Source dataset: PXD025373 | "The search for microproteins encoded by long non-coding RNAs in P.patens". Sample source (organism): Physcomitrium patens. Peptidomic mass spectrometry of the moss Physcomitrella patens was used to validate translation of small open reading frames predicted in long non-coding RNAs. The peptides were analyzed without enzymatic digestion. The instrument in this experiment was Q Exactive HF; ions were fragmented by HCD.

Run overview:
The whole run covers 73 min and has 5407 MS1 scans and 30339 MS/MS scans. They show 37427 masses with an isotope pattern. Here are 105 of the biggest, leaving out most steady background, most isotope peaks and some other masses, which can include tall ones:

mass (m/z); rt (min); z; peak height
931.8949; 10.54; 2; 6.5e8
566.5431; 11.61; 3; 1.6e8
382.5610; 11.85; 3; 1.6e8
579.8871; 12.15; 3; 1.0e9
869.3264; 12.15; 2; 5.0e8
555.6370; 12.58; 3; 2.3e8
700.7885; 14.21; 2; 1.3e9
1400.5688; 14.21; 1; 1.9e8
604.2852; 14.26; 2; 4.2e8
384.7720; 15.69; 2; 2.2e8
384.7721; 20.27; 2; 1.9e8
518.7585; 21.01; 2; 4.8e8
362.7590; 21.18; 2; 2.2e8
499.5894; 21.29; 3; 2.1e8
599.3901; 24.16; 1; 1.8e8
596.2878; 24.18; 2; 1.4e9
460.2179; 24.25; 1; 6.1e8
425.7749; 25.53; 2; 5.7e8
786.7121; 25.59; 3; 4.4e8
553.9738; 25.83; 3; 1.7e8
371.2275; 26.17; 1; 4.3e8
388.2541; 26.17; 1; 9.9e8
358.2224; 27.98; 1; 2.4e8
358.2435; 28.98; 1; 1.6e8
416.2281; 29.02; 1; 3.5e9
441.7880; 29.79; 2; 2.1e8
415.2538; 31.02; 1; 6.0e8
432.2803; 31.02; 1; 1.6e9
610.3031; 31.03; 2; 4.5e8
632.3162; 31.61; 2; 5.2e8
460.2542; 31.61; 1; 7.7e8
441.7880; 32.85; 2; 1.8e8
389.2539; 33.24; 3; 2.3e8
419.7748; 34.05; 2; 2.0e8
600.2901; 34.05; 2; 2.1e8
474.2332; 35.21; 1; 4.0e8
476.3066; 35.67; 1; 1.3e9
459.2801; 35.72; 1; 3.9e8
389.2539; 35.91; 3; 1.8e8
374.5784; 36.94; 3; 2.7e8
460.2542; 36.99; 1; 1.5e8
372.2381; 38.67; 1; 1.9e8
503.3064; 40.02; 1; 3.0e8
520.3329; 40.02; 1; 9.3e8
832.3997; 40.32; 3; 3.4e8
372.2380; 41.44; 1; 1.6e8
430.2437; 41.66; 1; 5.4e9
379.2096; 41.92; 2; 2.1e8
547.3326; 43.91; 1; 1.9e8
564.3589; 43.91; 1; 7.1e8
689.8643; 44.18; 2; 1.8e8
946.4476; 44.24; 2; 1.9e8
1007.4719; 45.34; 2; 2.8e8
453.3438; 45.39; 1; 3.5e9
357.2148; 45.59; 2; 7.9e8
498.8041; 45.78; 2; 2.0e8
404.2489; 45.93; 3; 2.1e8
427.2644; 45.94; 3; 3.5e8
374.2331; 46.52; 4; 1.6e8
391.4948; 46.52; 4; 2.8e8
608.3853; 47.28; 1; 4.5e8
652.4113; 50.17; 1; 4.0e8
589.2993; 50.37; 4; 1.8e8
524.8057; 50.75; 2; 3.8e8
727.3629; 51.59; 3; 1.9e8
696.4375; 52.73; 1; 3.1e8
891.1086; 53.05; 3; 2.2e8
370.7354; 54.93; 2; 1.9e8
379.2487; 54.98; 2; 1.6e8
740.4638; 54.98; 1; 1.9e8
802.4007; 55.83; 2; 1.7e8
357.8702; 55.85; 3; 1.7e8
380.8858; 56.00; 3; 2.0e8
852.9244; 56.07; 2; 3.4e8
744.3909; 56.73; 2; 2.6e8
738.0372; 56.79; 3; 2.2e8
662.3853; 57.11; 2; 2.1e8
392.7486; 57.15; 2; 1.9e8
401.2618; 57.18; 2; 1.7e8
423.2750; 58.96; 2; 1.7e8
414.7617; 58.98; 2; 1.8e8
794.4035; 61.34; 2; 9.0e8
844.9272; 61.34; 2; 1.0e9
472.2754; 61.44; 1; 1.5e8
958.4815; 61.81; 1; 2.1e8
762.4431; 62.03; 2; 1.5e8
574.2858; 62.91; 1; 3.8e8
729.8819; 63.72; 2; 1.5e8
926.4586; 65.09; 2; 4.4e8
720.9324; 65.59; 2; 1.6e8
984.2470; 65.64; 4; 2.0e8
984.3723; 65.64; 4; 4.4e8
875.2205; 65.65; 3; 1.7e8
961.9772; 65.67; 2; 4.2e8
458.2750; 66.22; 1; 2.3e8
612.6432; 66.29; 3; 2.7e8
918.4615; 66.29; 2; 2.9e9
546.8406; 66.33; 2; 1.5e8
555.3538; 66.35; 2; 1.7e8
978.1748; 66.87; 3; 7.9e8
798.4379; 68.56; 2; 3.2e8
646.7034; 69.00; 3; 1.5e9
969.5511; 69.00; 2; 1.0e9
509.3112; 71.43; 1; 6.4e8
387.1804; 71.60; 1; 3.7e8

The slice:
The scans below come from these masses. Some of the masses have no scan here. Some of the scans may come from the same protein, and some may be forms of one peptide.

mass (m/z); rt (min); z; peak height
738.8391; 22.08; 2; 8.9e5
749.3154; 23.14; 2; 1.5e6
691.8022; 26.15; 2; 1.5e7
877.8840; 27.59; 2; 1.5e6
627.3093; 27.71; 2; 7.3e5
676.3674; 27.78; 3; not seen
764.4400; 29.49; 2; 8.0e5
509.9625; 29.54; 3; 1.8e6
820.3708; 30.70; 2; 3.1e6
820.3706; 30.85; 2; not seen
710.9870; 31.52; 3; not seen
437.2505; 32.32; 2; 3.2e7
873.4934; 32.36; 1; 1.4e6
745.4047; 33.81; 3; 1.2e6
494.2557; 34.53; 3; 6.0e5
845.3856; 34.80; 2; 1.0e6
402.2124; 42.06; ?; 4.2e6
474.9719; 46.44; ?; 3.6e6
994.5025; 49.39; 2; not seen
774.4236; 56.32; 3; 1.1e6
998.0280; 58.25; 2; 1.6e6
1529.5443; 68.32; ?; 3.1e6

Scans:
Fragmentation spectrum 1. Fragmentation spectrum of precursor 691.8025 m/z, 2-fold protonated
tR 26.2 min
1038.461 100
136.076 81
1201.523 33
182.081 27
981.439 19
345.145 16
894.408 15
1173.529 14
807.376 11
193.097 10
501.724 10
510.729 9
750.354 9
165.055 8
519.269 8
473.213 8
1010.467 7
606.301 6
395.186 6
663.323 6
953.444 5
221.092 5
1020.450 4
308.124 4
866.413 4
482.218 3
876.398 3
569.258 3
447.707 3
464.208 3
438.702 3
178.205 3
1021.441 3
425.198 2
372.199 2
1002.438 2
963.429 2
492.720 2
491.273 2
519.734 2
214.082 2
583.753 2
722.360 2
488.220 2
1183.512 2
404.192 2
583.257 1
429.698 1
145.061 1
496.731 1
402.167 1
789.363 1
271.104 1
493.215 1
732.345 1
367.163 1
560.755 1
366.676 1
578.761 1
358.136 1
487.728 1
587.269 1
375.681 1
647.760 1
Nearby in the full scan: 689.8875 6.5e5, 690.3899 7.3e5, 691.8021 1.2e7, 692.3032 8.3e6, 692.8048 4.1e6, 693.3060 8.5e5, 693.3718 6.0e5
Peak labels:
mz,ion
182.081,y1 +Y
345.145,y2 +Y
402.167,y3 +G
372.199,b3 +RTN
519.269,b4 +F
606.301,b5 +S
663.323,b6 +G
750.354,b7 +S
375.681,b7++
807.376,b8 +G
404.192,b8++
894.408,b9 +S
447.707,b9++
981.439,b10 +S
1038.461,b11 +G
519.734,b11++
1201.523,b12 +Y
732.345,b7-H2O
366.676,b7-H2O++
789.363,b8-H2O
395.186,b8-H2O++
876.398,b9-H2O
438.702,b9-H2O++
963.429,b10-H2O
482.218,b10-H2O++
1020.450,b11-H2O
1021.441,b11-NH3
510.729,b11-H2O++
1183.512,b12-H2O
491.273,a4
722.360,a7
866.413,a9
953.444,a10
1010.467,a11
1173.529,a12
145.061,internal-SG
193.097,internal-GY-CO
221.092,internal-GY
308.124,internal-SGY
136.076,imm(Y)
Suggested sequence: RTNFSGSGSSGYY, probability 99%
Protein: Ribulose bisphosphate carboxylase small subunit, chloroplastic (LOC112290816, A0A2K1JM50)

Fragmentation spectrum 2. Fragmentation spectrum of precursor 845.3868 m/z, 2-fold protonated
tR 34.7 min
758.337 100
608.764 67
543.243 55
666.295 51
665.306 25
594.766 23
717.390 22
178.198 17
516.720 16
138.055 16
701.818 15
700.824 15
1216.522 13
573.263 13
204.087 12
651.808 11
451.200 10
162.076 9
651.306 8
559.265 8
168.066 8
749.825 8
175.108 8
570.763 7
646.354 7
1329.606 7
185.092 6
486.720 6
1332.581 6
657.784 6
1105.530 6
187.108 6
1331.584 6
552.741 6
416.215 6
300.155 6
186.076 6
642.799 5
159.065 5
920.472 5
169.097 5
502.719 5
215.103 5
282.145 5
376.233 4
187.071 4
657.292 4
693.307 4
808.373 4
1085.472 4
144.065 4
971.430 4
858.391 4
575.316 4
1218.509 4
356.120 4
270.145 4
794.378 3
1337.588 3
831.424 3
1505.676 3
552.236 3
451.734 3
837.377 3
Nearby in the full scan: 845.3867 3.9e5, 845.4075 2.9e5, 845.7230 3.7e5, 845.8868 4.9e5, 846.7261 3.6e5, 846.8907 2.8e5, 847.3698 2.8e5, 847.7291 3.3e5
Peak labels:
mz,ion
175.108,y2 +VG
1337.588,y12
1505.676,y14 +PA
185.092,b2 +[+42.0106]-AA
282.145,b3 +P
971.430,b9
1085.472,b10 +N
543.243,b10++
1216.522,b11 +M
608.764,b11++
1329.606,b12 +I
665.306,b12++
700.824,b13++ +A
758.337,b14++ +D
749.825,b14-NH3++
169.097,internal-AP
187.071,internal-AD
187.108,internal-DV-CO
215.103,internal-DV
270.145,internal-PAT
300.155,internal-IAD
Suggested sequence: [+42.0106]-AAPATEHHNNMIADVG, probability 99%
Protein: Zinc finger ZPR1-type domain-containing protein (LOC112292914, A0A7I4B749)

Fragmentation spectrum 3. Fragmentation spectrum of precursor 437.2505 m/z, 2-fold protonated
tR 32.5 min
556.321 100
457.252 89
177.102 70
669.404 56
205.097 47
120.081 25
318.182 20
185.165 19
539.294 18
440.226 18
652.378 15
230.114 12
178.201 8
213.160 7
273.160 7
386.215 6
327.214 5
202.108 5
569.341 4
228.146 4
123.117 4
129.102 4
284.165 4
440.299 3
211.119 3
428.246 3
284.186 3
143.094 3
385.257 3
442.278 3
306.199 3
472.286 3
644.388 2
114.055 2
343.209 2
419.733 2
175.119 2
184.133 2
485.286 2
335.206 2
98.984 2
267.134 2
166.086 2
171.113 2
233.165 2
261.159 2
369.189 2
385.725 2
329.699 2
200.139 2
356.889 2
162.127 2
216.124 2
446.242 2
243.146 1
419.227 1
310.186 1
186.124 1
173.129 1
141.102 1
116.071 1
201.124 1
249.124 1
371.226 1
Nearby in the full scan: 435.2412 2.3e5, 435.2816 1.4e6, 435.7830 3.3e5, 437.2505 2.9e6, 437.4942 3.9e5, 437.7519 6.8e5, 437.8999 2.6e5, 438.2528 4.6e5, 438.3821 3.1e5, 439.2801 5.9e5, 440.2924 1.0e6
Peak labels:
mz,ion
230.114,y2 +PN
386.215,y3 +R
457.252,y4 +A
556.321,y5 +V
669.404,y6 +L
335.206,y6++
205.097,b2 +GF
318.182,b3 +L
644.388,b6 +VAR
371.226,b7++ +P
369.189,y3-NH3
440.226,y4-NH3
539.294,y5-NH3
652.378,y6-NH3
177.102,a2
428.246,parent-H2O++
171.113,internal-VA
185.165,internal-LV-CO
213.160,internal-LV
228.146,internal-AR
233.165,internal-FL-CO
261.159,internal-FL
327.214,internal-VAR
440.299,internal-LVAR
120.081,imm(F)
Suggested sequence: GFLVARPN, probability 95%
Protein: Ribulose bisphosphate carboxylase small subunit, chloroplastic (LOC112290816, A0A2K1JM50)

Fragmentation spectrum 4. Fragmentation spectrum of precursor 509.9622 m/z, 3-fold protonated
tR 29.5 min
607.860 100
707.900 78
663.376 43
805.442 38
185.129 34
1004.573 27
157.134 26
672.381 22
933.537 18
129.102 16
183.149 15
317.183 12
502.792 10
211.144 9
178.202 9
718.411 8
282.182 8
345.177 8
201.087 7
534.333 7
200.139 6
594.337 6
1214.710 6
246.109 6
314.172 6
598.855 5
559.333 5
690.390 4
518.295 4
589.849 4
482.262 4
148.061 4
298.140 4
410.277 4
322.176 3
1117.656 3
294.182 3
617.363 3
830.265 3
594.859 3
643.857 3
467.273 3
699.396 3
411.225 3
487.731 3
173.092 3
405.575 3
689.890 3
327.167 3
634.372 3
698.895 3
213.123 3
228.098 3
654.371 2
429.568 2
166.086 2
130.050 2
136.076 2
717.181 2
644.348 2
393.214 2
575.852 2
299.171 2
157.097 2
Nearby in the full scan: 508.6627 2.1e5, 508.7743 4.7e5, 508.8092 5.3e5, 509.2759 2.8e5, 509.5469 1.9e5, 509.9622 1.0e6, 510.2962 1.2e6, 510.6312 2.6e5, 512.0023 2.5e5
Peak labels:
mz,ion
148.061,y1 +E
518.295,y4 +RTI
617.363,y5 +V
718.411,y6 +T
805.442,y7 +S
933.537,y8 +K
467.273,y8++
1004.573,y9 +A
502.792,y9++
1117.656,y10 +I
559.333,y10++
1214.710,y11 +P
607.860,y11++
405.575,y11+++
672.381,y12++ +E
707.900,y13++ +A
185.129,b2 +IA
314.172,b3 +E
411.225,b4 +P
634.372,b12++
130.050,y1-H2O
598.855,y11-H2O++
663.376,y12-H2O++
698.895,y13-H2O++
393.214,b4-H2O
157.134,a2
173.092,internal-AE-CO
183.149,internal-PI-CO
200.139,internal-AK
201.087,internal-AE
211.144,internal-PI
282.182,internal-PIA
298.140,internal-AEP
299.171,internal-KST-H2O
317.183,internal-KST
410.277,internal-PIAK
699.396,y13-H2O++ isotope
Suggested sequence: IAEPIAKSTVRTIE, probability 99%
Protein: Delta-aminolevulinic acid dehydratase (LOC112289158, A0A7I4ADV1)

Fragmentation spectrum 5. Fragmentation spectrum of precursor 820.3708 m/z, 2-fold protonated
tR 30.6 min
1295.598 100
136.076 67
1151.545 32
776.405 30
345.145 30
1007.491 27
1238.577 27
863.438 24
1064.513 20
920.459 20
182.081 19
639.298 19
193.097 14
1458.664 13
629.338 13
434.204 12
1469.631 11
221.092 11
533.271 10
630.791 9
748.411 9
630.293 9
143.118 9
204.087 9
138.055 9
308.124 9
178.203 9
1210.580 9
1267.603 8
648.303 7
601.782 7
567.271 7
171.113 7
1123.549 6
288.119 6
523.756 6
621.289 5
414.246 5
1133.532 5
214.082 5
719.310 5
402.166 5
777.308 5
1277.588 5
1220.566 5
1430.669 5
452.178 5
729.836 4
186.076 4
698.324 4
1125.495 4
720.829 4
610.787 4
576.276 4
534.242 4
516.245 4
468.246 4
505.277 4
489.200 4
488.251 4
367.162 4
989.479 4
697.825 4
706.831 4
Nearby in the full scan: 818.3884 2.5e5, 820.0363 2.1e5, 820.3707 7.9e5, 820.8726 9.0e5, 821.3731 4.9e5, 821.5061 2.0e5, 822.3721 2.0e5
Relative to scan 1, this peptide measures about 257.14 Da heavier. Recurring here: that scan's y1, y2 and y3. Shifted by that mass: that scan's b3 to 629.338 (b6 here), b4 to 776.405 (b7 here), b5 to 863.438 (b8 here), b6 to 920.459 (b9 here), b7 to 1007.491 (b10 here).
Peak labels:
mz,ion
182.081,y1 +Y
345.145,y2 +Y
402.166,y3 +G
489.200,y4 +S
777.308,y8
1469.631,y14
171.113,b2 +AV
414.246,b4 +SR
629.338,b6 +TN
776.405,b7 +F
863.438,b8 +S
920.459,b9 +G
1007.491,b10 +S
1064.513,b11 +G
1151.545,b12 +S
576.276,b12++
1238.577,b13 +S
1295.598,b14 +G
648.303,b14++
1458.664,b15 +Y
729.836,b15++
989.479,b10-H2O
523.756,b11-H2O++
1133.532,b12-H2O
567.271,b12-H2O++
1220.566,b13-H2O
610.787,b13-H2O++
1277.588,b14-H2O
639.298,b14-H2O++
720.829,b15-H2O++
143.118,a2
748.411,a7
1123.549,a12
1210.580,a13
1267.603,a14
1430.669,a15
193.097,internal-GY-CO
221.092,internal-GY
308.124,internal-SGY
136.076,imm(Y)
Suggested sequence: AVSRTNFSGSGSSGYY, probability 99%
Protein: Ribulose bisphosphate carboxylase small subunit, chloroplastic (LOC112290816, A0A2K1JM50)

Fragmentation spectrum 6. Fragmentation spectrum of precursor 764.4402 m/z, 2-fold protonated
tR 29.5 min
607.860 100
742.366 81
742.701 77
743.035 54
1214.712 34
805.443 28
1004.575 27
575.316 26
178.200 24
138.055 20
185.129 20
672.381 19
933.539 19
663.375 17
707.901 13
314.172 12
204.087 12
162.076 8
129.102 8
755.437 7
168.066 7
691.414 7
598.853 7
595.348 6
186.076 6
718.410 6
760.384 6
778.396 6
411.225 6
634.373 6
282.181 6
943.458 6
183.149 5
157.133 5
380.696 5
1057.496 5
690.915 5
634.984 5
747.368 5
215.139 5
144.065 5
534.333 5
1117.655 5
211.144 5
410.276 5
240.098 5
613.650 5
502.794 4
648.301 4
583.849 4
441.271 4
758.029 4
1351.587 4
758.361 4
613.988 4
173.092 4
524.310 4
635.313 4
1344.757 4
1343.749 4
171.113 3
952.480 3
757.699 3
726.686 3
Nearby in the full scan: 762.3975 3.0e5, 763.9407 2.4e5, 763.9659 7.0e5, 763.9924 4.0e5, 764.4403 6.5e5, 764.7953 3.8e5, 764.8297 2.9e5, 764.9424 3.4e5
The same neutral mass as scan 4, in a different charge state and at about the same time. Shared peaks include that scan's y8, y9, y9++, y10, y11, y11++, y12++ and y13++.
Peak labels:
mz,ion
718.410,y6
805.443,y7 +S
933.539,y8 +K
1004.575,y9 +A
502.794,y9++
1117.655,y10 +I
1214.712,y11 +P
607.860,y11++
1343.749,y12 +E
672.381,y12++
707.901,y13++ +A
185.129,b2 +IA
314.172,b3 +E
411.225,b4 +P
524.310,b5 +I
595.348,b6 +A
583.849,b11++
634.373,b12++ +T
690.915,b13++ +I
598.853,y11-H2O++
663.375,y12-H2O++
157.133,a2
755.437,parent-H2O++
183.149,internal-PI-CO
211.144,internal-PI
215.139,internal-TI
282.181,internal-PIA
410.276,internal-PIAK
691.414,b13++ isotope
1344.757,y12 isotope
Suggested sequence: IAEPIAKSTVRTIE, probability 99%
Protein: Delta-aminolevulinic acid dehydratase (LOC112289158, A0A7I4ADV1)

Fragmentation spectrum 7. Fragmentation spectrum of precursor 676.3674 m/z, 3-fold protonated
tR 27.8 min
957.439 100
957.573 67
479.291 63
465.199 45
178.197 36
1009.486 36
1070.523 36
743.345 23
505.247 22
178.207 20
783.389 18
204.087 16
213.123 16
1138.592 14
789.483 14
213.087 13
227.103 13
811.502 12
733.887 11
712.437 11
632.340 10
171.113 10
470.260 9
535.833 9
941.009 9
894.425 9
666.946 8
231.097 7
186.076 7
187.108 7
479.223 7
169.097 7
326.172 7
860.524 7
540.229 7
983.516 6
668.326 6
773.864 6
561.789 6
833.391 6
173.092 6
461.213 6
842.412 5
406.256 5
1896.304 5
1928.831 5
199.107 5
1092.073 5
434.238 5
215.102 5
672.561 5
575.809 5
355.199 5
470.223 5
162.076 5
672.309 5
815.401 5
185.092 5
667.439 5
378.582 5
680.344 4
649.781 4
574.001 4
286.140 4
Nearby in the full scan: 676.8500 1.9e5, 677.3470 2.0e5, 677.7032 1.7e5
Peak labels:
mz,ion
789.483,y7
860.524,y8 +A
957.573,y9 +P
479.291,y9++
535.833,y10++ +I
231.097,b2 +[+42.0106]-ST
672.309,b8
743.345,b9 +A
842.412,b10 +V
957.439,b11 +D
479.223,b11++
1070.523,b12 +I
941.009,b20++
213.087,b2-H2O
169.097,internal-PA
171.113,internal-AV
187.108,internal-VD-CO
215.102,internal-VD
286.140,internal-AVD
326.172,internal-DIP
Suggested sequence: [+42.0106]-STGRGGGGAVDIPASTKKVVQ, probability 90%
Protein: GBF-interacting protein 1 N-terminal domain-containing protein (LOC112286695, A0A2K1K2L4)

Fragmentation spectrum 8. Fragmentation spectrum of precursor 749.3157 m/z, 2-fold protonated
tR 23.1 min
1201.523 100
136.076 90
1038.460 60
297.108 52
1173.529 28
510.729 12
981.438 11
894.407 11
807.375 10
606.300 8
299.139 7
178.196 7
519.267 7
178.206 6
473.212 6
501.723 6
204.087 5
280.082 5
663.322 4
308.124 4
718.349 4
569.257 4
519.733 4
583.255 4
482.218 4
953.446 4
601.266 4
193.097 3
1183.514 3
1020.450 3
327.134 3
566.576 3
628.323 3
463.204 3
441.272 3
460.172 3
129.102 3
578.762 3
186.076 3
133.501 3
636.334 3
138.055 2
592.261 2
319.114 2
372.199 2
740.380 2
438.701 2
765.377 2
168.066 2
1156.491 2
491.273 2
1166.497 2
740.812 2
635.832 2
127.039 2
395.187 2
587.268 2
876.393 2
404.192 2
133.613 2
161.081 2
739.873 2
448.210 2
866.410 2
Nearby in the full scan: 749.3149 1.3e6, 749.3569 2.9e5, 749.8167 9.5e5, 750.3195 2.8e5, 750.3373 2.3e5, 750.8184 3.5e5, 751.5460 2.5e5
Compared with scan 1, the neutral mass is about 115.03 Da heavier. The peaks in common include that scan's b6, b8, b8++, b9, b10, b11, b11++ and b12. Shifted by that mass: scan 1's y1 to 297.108 (y2 here), y2 to 460.172 (y3 here).
Peak labels:
mz,ion
297.108,y2 +YD
460.172,y3 +Y
372.199,b3 +RTN
519.267,b4 +F
606.300,b5 +S
663.322,b6 +G
807.375,b8 +SG
404.192,b8++
894.407,b9 +S
981.438,b10 +S
1038.460,b11 +G
519.733,b11++
1201.523,b12 +Y
601.266,b12++
395.187,b8-H2O++
876.393,b9-H2O
438.701,b9-H2O++
482.218,b10-H2O++
1020.450,b11-H2O
510.729,b11-H2O++
1183.514,b12-H2O
592.261,b12-H2O++
491.273,a4
866.410,a9
953.446,a10
1173.529,a12
299.139,internal-YY-CO
308.124,internal-SGY
327.134,internal-YY
136.076,imm(Y)
Suggested sequence: RTNFSGSGSSGYYD, probability 99%
Protein: Ribulose bisphosphate carboxylase small subunit, chloroplastic (LOC112290816, A0A2K1JM50)

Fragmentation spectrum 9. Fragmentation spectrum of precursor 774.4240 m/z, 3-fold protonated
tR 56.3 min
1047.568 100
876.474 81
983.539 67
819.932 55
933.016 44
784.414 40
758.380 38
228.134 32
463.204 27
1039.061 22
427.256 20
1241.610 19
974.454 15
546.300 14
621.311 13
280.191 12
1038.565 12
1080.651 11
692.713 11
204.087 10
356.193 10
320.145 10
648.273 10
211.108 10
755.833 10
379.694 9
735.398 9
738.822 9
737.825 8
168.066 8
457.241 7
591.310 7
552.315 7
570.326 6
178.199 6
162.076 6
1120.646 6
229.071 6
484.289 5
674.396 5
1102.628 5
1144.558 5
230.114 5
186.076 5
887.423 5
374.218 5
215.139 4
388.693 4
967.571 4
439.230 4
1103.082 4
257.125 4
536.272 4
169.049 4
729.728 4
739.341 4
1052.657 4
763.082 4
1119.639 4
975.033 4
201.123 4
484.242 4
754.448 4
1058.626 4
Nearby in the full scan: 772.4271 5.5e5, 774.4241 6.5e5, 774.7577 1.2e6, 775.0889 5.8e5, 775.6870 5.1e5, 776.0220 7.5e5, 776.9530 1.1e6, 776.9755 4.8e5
Peak labels:
mz,ion
546.300,y5
758.380,y7 +PD
379.694,y7++
887.423,y8 +E
974.454,y9 +S
1144.558,y11 +GL
1241.610,y12 +P
621.311,y12++
784.414,y15++ +GRI
819.932,y16++ +A
876.474,y17++ +L
933.016,y18++ +L
983.539,y19++ +T
1047.568,y20++ +Q
228.134,b2 +VQ
356.193,b3 +Q
457.241,b4 +T
570.326,b5 +L
754.448,b7 +LA
967.571,b9 +GR
484.289,b9++
1080.651,b10 +I
975.033,y19-NH3++
1038.565,y20-H2O++
1039.061,y20-NH3++
1103.082,y21-NH3++
211.108,b2-NH3
439.230,b4-H2O
552.315,b5-H2O
1052.657,a10
201.123,internal-LS
215.139,internal-TL
230.114,internal-QT
257.125,internal-QQ
484.242,internal-PGLSE
Suggested sequence: VQQTLLAGRIPGLSEPDSNGLR, probability 99%
Protein: PsbP C-terminal domain-containing protein (LOC112281726, A0A2K1L9J6)

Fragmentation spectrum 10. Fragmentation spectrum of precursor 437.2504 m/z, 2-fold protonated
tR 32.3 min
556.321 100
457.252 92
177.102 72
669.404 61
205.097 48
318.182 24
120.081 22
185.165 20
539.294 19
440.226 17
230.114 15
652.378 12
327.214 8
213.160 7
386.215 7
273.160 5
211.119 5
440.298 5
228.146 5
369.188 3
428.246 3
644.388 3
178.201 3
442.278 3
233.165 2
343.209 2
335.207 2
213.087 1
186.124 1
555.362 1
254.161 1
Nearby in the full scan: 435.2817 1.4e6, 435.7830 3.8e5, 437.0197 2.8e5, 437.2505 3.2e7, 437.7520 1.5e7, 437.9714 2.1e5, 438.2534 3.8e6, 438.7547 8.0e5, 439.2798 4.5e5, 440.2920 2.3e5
Same precursor as scan 3 and at about the same time. Recurring here: that scan's b3, b6, y2, y3, y4, y5, y6 and y6++.
Peak labels:
mz,ion
230.114,y2 +PN
386.215,y3 +R
457.252,y4 +A
556.321,y5 +V
669.404,y6 +L
335.207,y6++
205.097,b2 +GF
318.182,b3 +L
644.388,b6 +VAR
213.087,y2-NH3
369.188,y3-NH3
440.226,y4-NH3
539.294,y5-NH3
652.378,y6-NH3
177.102,a2
428.246,parent-H2O++
185.165,internal-LV-CO
213.160,internal-LV
228.146,internal-AR
254.161,internal-RP
327.214,internal-VAR
440.298,internal-LVAR
120.081,imm(F)
Suggested sequence: GFLVARPN, probability 95%
Protein: Ribulose bisphosphate carboxylase small subunit, chloroplastic (LOC112290816, A0A2K1JM50)

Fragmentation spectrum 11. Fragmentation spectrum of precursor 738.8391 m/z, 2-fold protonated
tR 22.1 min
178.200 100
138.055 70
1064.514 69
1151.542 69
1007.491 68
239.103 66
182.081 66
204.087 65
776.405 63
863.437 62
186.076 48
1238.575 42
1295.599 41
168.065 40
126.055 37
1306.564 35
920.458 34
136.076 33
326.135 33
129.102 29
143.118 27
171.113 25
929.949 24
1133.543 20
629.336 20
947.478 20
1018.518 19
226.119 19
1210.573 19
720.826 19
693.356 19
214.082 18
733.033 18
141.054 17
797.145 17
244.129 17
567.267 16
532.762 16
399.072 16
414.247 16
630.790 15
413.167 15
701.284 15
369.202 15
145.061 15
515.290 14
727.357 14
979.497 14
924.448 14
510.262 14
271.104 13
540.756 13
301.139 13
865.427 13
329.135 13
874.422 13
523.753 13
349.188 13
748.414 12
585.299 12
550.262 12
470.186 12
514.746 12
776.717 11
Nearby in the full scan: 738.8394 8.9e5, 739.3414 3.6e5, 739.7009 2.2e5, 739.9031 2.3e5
Against scan 5, the neutral mass is about 163.06 Da lighter. The peaks in common include that scan's b8, b9, b10, b11, b12, b13, b14 and y1. Shifted by that mass: that scan's y3 to 239.103 (y2 here), y4 to 326.135 (y3 here), y14 to 1306.564 (y13 here).
Peak labels:
mz,ion
182.081,y1 +Y
239.103,y2 +G
326.135,y3 +S
413.167,y4 +S
470.186,y5 +G
1306.564,y13
171.113,b2 +AV
414.247,b4 +SR
515.290,b5 +T
629.336,b6 +N
776.405,b7 +F
863.437,b8 +S
920.458,b9 +G
1007.491,b10 +S
1064.514,b11 +G
532.762,b11++
1151.542,b12 +S
1238.575,b13 +S
1295.599,b14 +G
523.753,b11-H2O++
1133.543,b12-H2O
567.267,b12-H2O++
143.118,a2
748.414,a7
979.497,a10
1210.573,a13
145.061,internal-SG
136.076,imm(Y)
Suggested sequence: AVSRTNFSGSGSSGY, probability 99%
Protein: Ribulose bisphosphate carboxylase small subunit, chloroplastic (LOC112290816, A0A2K1JM50)

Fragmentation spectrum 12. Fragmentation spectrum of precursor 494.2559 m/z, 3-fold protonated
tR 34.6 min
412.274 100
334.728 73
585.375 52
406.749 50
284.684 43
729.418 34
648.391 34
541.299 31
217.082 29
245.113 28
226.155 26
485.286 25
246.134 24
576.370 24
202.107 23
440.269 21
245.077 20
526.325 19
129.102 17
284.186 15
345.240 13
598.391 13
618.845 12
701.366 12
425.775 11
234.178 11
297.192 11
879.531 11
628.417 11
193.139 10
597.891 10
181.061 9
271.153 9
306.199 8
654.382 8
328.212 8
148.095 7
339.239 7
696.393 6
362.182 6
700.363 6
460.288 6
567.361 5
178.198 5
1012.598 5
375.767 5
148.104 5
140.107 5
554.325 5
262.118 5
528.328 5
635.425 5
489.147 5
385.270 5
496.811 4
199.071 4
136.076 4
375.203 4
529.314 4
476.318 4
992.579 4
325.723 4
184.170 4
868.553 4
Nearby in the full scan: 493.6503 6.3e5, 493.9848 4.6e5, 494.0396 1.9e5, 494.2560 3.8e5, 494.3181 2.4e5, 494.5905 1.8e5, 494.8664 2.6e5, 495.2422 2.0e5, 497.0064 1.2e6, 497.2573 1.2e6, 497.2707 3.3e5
Peak labels:
mz,ion
245.113,y2 +PE
541.299,y5 +PAK
271.153,y5++
654.382,y6 +L
879.531,y8 +PK
440.269,y8++
496.811,y9++ +I
554.325,y10++ +D
618.845,y11++ +E
245.077,b2 +DE
489.147,b4 +ED
217.082,a2
Suggested sequence: DEEDIPKLPAKPE, probability 99%
Protein: Protein kinase domain-containing protein (LOC112289318, A0A2K1L7Q7)

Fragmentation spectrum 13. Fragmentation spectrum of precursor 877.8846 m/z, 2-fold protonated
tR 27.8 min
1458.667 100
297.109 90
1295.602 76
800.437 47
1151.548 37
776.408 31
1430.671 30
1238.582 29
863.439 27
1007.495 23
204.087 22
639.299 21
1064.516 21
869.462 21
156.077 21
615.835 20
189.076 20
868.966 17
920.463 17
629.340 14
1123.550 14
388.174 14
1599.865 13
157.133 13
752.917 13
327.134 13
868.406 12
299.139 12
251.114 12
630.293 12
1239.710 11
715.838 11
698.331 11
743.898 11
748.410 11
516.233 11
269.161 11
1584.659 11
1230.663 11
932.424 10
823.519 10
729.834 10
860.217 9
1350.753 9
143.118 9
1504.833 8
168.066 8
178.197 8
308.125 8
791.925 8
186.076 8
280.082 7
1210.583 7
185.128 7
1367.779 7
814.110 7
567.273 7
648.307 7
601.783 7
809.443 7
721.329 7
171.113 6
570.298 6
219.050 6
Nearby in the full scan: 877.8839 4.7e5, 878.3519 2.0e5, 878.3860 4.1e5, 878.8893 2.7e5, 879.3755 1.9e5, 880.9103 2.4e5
Relative to scan 5, this peptide measures about 115.03 Da heavier. Shared peaks include that scan's b10, b11, b12, b13, b14, b14++, b15 and b15++. Shifted by that mass: that scan's y1 to 297.109 (y2 here), y14 to 1584.659 (y15 here).
Peak labels:
mz,ion
297.109,y2 +YD
1584.659,y15
171.113,b2 +AV
629.340,b6
776.408,b7 +F
863.439,b8 +S
920.463,b9 +G
1007.495,b10 +S
1064.516,b11 +G
1151.548,b12 +S
1238.582,b13 +S
1295.602,b14 +G
648.307,b14++
1458.667,b15 +Y
729.834,b15++
567.273,b12-H2O++
639.299,b14-H2O++
721.329,b15-NH3++
143.118,a2
748.410,a7
1123.550,a12
1210.583,a13
1430.671,a15
299.139,internal-YY-CO
308.125,internal-SGY
327.134,internal-YY
Suggested sequence: AVSRTNFSGSGSSGYYD, probability 99%
Protein: Ribulose bisphosphate carboxylase small subunit, chloroplastic (LOC112290816, A0A2K1JM50)

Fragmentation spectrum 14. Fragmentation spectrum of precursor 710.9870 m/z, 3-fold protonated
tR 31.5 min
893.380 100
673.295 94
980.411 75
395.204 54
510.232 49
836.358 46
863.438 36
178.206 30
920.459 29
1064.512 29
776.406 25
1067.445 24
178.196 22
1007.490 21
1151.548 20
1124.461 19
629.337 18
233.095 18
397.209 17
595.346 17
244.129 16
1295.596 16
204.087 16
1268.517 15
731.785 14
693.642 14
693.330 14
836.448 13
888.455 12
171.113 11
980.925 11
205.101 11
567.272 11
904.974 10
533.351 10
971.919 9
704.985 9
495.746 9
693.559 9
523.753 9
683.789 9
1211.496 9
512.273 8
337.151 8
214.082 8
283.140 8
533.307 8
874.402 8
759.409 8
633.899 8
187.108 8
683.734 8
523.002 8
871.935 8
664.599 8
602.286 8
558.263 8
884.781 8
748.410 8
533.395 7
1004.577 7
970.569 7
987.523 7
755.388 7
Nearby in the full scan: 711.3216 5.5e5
Compared with scan 13, this peptide measures about 376.18 Da heavier. The peaks in common include scan 13's b6, b7, b8, b9, b10, b11, b12 and b14. Moved by the same mass: scan 13's y2 to 673.295 (y5 here).
Peak labels:
mz,ion
395.204,y3 +GRY
510.232,y4 +D
673.295,y5 +Y
337.151,y5++
836.358,y6 +Y
893.380,y7 +G
980.411,y8 +S
1067.445,y9 +S
1124.461,y10 +G
1211.496,y11 +S
1268.517,y12 +G
980.925,y18++
171.113,b2 +AV
629.337,b6
776.406,b7 +F
863.438,b8 +S
920.459,b9 +G
1007.490,b10 +S
1064.512,b11 +G
1151.548,b12 +S
1295.596,b14 +SG
971.919,y18-H2O++
523.753,b11-H2O++
567.272,b12-H2O++
748.410,a7
704.985,parent-H2O+++
187.108,internal-VS
Suggested sequence: AVSRTNFSGSGSSGYYDGRY, probability 99%
Protein: Ribulose bisphosphate carboxylase small subunit, chloroplastic (LOC112290816, A0A2K1JM50)

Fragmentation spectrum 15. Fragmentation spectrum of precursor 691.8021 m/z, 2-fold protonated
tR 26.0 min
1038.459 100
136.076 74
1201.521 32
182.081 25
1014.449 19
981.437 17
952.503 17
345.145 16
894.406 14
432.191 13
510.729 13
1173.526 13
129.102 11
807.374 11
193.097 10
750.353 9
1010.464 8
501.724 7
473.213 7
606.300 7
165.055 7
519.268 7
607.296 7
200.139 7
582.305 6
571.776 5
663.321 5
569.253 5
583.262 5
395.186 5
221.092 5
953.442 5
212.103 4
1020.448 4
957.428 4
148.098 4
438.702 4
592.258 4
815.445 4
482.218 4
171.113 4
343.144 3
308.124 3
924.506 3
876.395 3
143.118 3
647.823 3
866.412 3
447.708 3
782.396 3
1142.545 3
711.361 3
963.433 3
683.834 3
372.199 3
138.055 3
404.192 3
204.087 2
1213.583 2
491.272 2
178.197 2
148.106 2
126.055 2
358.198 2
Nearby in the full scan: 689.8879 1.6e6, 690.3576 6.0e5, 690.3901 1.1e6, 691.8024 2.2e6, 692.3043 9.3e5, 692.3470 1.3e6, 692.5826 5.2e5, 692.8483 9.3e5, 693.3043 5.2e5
The same precursor as scan 1 and at about the same time. The peaks in common include scan 1's b8++, b9, b9++, b10, b11, b12, y1 and y2.
Peak labels:
mz,ion
182.081,y1 +Y
345.145,y2 +Y
372.199,b3 +RTN
519.268,b4 +F
606.300,b5 +S
663.321,b6 +G
750.353,b7 +S
807.374,b8 +G
404.192,b8++
894.406,b9 +S
447.708,b9++
981.437,b10 +S
1038.459,b11 +G
1201.521,b12 +Y
395.186,b8-H2O++
876.395,b9-H2O
438.702,b9-H2O++
963.433,b10-H2O
482.218,b10-H2O++
1020.448,b11-H2O
510.729,b11-H2O++
592.258,b12-H2O++
491.272,a4
866.412,a9
953.442,a10
1010.464,a11
1173.526,a12
193.097,internal-GY-CO
221.092,internal-GY
308.124,internal-SGY
136.076,imm(Y)
Suggested sequence: RTNFSGSGSSGYY, probability 99%
Protein: Ribulose bisphosphate carboxylase small subunit, chloroplastic (LOC112290816, A0A2K1JM50)

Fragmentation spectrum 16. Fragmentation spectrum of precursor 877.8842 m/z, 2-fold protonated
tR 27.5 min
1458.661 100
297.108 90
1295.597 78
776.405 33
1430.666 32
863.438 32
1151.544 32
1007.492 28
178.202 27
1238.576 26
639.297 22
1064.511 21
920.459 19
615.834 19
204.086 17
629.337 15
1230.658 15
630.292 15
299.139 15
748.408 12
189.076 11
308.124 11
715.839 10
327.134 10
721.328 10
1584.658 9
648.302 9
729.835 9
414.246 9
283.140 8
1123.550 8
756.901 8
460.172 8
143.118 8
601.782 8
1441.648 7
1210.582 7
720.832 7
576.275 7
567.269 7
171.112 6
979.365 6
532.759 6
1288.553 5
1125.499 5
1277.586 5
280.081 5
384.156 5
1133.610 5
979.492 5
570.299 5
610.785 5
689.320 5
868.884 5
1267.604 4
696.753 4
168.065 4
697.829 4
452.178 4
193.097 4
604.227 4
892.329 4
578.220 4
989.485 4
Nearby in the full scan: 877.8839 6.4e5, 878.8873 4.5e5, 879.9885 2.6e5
Same precursor as scan 13 and at about the same time. Recurring here: scan 13's b12, b13, b14, b14++, b15, b15++, y2 and y15.
Peak labels:
mz,ion
297.108,y2 +YD
460.172,y3 +Y
604.227,y5 +SG
892.329,y9
979.365,y10 +S
1584.658,y15
171.112,b2 +AV
414.246,b4 +SR
629.337,b6 +TN
776.405,b7 +F
863.438,b8 +S
920.459,b9 +G
1007.492,b10 +S
1064.511,b11 +G
532.759,b11++
1151.544,b12 +S
576.275,b12++
1238.576,b13 +S
1295.597,b14 +G
648.302,b14++
1458.661,b15 +Y
729.835,b15++
989.485,b10-H2O
567.269,b12-H2O++
610.785,b13-H2O++
1277.586,b14-H2O
639.297,b14-H2O++
720.832,b15-H2O++
721.328,b15-NH3++
143.118,a2
748.408,a7
979.492,a10
1123.550,a12
1210.582,a13
1267.604,a14
1430.666,a15
868.884,parent-H2O++
299.139,internal-YY-CO
308.124,internal-SGY
327.134,internal-YY
384.156,internal-GYY
Suggested sequence: AVSRTNFSGSGSSGYYD, probability 99%
Protein: Ribulose bisphosphate carboxylase small subunit, chloroplastic (LOC112290816, A0A2K1JM50)

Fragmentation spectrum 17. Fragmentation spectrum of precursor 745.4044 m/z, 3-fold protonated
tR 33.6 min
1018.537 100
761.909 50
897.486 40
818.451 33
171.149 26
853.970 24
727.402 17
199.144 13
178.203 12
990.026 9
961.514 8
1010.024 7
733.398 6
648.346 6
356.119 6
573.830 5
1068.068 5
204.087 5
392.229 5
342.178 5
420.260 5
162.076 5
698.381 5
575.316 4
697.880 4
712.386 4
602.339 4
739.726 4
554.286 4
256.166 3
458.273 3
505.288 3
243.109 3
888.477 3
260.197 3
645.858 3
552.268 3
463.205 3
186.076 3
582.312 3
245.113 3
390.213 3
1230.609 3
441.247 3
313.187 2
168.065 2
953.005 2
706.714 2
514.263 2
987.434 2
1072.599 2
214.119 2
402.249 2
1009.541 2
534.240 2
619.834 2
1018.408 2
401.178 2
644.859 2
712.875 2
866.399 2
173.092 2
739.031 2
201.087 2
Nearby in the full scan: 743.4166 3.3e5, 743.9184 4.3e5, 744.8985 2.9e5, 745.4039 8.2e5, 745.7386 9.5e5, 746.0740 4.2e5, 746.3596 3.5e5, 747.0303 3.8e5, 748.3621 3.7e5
Peak labels:
mz,ion
458.273,y4
619.834,y11++
648.346,y12++ +G
733.398,y14++ +AV
761.909,y15++ +G
818.451,y16++ +I
853.970,y17++ +A
897.486,y18++ +S
961.514,y19++ +Q
990.026,y20++ +G
1018.537,y21++ +G
1068.068,y22++ +V
712.386,y22+++
199.144,b2 +VV
256.166,b3 +G
313.187,b4 +G
441.247,b5 +Q
697.880,b15++
888.477,y18-H2O++
953.005,y19-NH3++
1010.024,y21-NH3++
171.149,a2
739.726,parent-NH3+++
214.119,internal-VGG
243.109,internal-NQ
342.178,internal-VGGQ
698.381,b15++ isotope
Suggested sequence: VVGGQSAIGAVGNQRPIGDRPVS, probability 99%
Protein: GBF-interacting protein 1 N-terminal domain-containing protein (LOC112286695, A0A2K1K2L4)

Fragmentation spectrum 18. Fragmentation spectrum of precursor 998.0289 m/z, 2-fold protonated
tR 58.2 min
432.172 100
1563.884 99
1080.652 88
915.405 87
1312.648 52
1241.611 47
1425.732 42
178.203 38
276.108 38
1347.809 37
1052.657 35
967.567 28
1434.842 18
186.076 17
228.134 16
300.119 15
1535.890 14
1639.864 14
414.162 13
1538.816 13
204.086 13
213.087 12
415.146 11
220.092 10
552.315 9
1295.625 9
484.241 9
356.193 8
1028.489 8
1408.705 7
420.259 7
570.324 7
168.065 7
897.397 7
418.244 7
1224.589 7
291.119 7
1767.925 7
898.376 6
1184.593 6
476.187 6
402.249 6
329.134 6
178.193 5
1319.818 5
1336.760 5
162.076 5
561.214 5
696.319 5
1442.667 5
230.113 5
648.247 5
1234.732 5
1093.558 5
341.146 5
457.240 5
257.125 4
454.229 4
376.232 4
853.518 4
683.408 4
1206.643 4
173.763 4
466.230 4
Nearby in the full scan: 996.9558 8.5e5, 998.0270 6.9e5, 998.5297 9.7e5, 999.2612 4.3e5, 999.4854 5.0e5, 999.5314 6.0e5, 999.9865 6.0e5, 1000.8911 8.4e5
Against scan 9, the neutral mass is about 326.21 Da lighter. Recurring here: that scan's b2, b3, b4, b5, b9 and b10. Shifted by that mass: scan 9's y5 to 220.092 (y2 here), y7 to 432.172 (y4 here), y8 to 561.214 (y5 here), y9 to 648.247 (y6 here), y12 to 915.405 (y9 here).
Peak labels:
mz,ion
220.092,y2 +SN
432.172,y4 +PD
561.214,y5 +E
648.247,y6 +S
915.405,y9 +PGL
1028.489,y10 +I
1184.593,y11 +R
1241.611,y12 +G
1312.648,y13 +A
1425.732,y14 +L
1538.816,y15 +L
1639.864,y16 +T
1767.925,y17 +Q
228.134,b2 +VQ
356.193,b3 +Q
457.240,b4 +T
570.324,b5 +L
683.408,b6 +L
967.567,b9 +AGR
1080.652,b10 +I
1234.732,b12 +PG
1347.809,b13 +L
1434.842,b14 +S
1563.884,b15 +E
414.162,y4-H2O
415.146,y4-NH3
897.397,y9-H2O
898.376,y9-NH3
1224.589,y12-NH3
1295.625,y13-NH3
1408.705,y14-NH3
552.315,b5-H2O
1052.657,a10
1319.818,a13
1535.890,a15
213.087,internal-PD
230.113,internal-QT
257.125,internal-QQ
300.119,internal-PDS
484.241,internal-PGLSE
Suggested sequence: VQQTLLAGRIPGLSEPDSN, probability 99%
Protein: PsbP C-terminal domain-containing protein (LOC112281726, A0A2K1L9J6)

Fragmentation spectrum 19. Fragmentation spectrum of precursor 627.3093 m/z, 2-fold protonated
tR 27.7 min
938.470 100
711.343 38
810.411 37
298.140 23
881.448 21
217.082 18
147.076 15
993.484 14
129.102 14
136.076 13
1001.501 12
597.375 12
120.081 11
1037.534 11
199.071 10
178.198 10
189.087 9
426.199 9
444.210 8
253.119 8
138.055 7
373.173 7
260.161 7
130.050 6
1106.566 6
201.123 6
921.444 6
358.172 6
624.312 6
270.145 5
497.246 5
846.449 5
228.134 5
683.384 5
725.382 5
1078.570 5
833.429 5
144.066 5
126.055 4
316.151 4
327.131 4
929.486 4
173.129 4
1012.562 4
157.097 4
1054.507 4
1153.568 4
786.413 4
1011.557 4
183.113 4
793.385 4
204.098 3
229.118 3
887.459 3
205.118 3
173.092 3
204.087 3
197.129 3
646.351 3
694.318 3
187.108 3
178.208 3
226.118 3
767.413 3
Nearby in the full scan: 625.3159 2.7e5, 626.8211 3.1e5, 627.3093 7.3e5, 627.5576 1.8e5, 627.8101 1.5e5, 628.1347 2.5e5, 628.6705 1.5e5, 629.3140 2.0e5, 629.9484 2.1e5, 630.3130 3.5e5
Peak labels:
mz,ion
253.119,y2 +FS
624.312,y5 +RTN
711.343,y6 +S
810.411,y7 +V
881.448,y8 +A
938.470,y9 +G
1037.534,y10 +V
217.082,b2 +DT
316.151,b3 +V
373.173,b4 +G
444.210,b5 +A
786.413,b8 +VSR
887.459,b9 +T
1001.501,b10 +N
694.318,y6-NH3
793.385,y7-NH3
921.444,y9-NH3
199.071,b2-H2O
298.140,b3-H2O
426.199,b5-H2O
189.087,a2
129.102,internal-VG-CO
157.097,internal-VG
173.129,internal-TV-CO
183.113,internal-TV-H2O
187.108,internal-VS
201.123,internal-TV
228.134,internal-VGA
120.081,imm(F)
Suggested sequence: DTVGAVSRTNFS, probability 99%
Protein: Ribulose bisphosphate carboxylase small subunit, chloroplastic (LOC112290816, A0A2K1JM50)

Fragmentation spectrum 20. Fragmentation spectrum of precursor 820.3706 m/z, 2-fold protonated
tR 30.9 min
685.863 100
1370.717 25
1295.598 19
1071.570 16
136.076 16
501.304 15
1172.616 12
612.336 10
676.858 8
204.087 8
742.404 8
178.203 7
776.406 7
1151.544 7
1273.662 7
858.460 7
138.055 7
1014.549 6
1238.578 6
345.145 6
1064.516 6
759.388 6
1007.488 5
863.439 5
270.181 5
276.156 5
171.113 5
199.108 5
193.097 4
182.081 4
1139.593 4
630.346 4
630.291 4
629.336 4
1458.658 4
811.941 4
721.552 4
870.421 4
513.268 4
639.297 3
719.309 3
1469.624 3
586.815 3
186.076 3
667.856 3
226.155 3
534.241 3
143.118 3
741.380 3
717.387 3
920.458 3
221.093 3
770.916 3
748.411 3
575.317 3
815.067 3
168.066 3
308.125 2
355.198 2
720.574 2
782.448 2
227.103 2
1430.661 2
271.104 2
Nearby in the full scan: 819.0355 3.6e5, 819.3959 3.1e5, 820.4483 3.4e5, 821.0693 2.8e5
The same precursor as scan 5 and at about the same time. Shared peaks include that scan's b11, b12, b13, b14, b15, y1, y2 and y14.
Peak labels:
mz,ion
182.081,y1 +Y
345.145,y2 +Y
1469.624,y14
171.113,b2 +AV
629.336,b6
776.406,b7 +F
863.439,b8 +S
920.458,b9 +G
1007.488,b10 +S
1064.516,b11 +G
1151.544,b12 +S
1238.578,b13 +S
1295.598,b14 +G
1458.658,b15 +Y
639.297,b14-H2O++
143.118,a2
748.411,a7
1430.661,a15
308.125,internal-SGY
136.076,imm(Y)
Suggested sequence: AVSRTNFSGSGSSGYY, probability 99%
Protein: Ribulose bisphosphate carboxylase small subunit, chloroplastic (LOC112290816, A0A2K1JM50)
Another precursor seems to contribute: VGLPTTGGVVEEPKKE (2+), giving b3 270.181, y2 276.156, y4 501.304, y5 630.346, y6 759.388, y7 858.460, y9 1014.549, y10 1071.570, b12 1139.593, y11 1172.616, y12 1273.662, y13 1370.717

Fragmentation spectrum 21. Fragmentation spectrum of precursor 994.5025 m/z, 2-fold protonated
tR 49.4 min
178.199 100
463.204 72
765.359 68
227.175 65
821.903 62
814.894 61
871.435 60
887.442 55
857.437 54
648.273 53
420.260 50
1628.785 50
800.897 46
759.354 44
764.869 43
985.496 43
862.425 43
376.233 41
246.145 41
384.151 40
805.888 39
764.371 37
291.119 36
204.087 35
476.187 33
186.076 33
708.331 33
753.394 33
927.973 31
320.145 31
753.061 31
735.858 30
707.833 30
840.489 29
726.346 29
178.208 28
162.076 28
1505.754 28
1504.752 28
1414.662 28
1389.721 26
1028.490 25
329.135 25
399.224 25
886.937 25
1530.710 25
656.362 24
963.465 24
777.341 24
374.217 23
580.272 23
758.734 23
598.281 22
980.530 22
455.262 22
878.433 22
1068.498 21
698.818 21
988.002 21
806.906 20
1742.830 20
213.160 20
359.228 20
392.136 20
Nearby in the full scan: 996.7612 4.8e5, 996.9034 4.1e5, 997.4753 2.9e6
Peak labels: no assignments
Suggested sequence: no reliable match
Part of the spectrum fits: LTGPGGDGASTTAKEADVLLN (2+), giving y2 246.145, y3 359.228, b7 598.281, b9 726.346, y14 1389.721, y15 1504.752, b18 1628.785

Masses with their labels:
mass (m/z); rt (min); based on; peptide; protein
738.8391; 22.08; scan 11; AVSRTNFSGSGSSGY; Ribulose bisphosphate carboxylase small subunit, chloroplastic (A0A2K1JM50)
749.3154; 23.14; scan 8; RTNFSGSGSSGYYD; Ribulose bisphosphate carboxylase small subunit, chloroplastic (A0A2K1JM50)
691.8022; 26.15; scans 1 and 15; RTNFSGSGSSGYY; Ribulose bisphosphate carboxylase small subunit, chloroplastic (A0A2K1JM50)
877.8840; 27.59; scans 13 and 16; AVSRTNFSGSGSSGYYD; Ribulose bisphosphate carboxylase small subunit, chloroplastic (A0A2K1JM50)
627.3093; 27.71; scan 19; DTVGAVSRTNFS; Ribulose bisphosphate carboxylase small subunit, chloroplastic (A0A2K1JM50)
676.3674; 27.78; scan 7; [+42.0106]-STGRGGGGAVDIPASTKKVVQ; GBF-interacting protein 1 N-terminal domain-containing protein (A0A2K1K2L4)
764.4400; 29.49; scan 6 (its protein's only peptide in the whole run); IAEPIAKSTVRTIE; Delta-aminolevulinic acid dehydratase (A0A7I4ADV1) (rests on one peptide)
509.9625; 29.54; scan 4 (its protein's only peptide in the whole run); IAEPIAKSTVRTIE; Delta-aminolevulinic acid dehydratase (A0A7I4ADV1) (rests on one peptide)
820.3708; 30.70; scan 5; AVSRTNFSGSGSSGYY; Ribulose bisphosphate carboxylase small subunit, chloroplastic (A0A2K1JM50)
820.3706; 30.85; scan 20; AVSRTNFSGSGSSGYY; Ribulose bisphosphate carboxylase small subunit, chloroplastic (A0A2K1JM50)
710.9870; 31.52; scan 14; AVSRTNFSGSGSSGYYDGRY; Ribulose bisphosphate carboxylase small subunit, chloroplastic (A0A2K1JM50)
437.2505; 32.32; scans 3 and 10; GFLVARPN; Ribulose bisphosphate carboxylase small subunit, chloroplastic (A0A2K1JM50)
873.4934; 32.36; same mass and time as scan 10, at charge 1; GFLVARPN; Ribulose bisphosphate carboxylase small subunit, chloroplastic (A0A2K1JM50)
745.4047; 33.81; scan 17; VVGGQSAIGAVGNQRPIGDRPVS; GBF-interacting protein 1 N-terminal domain-containing protein (A0A2K1K2L4)
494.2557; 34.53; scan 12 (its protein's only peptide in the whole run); DEEDIPKLPAKPE; Protein kinase domain-containing protein (A0A2K1L7Q7) (rests on one peptide)
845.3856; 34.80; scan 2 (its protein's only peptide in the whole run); [+42.0106]-AAPATEHHNNMIADVG; Zinc finger ZPR1-type domain-containing protein (A0A7I4B749) (rests on one peptide)
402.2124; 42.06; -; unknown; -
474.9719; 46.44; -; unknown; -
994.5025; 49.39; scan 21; unknown; -
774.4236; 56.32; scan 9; VQQTLLAGRIPGLSEPDSNGLR; PsbP C-terminal domain-containing protein (A0A2K1L9J6)
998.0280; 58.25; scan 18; VQQTLLAGRIPGLSEPDSN; PsbP C-terminal domain-containing protein (A0A2K1L9J6)
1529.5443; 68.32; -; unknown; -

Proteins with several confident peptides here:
- Scans 1, 3, 5, 8, 10, 11, 13, 14, 15, 16, 19 and 20: 8 peptides of Ribulose bisphosphate carboxylase small subunit, chloroplastic (LOC112290816, A0A2K1JM50). These scans cover residues 187-210 and 258-265 of its 265 residues.
- Scans 7 and 17: 2 peptides of GBF-interacting protein 1 N-terminal domain-containing protein (LOC112286695, A0A2K1K2L4). These scans cover residues 2-22 and 289-311 of its 962 residues.
- Scans 9 and 18: 2 peptides of PsbP C-terminal domain-containing protein (LOC112281726, A0A2K1L9J6). These scans cover residues 105-126 of its 292 residues.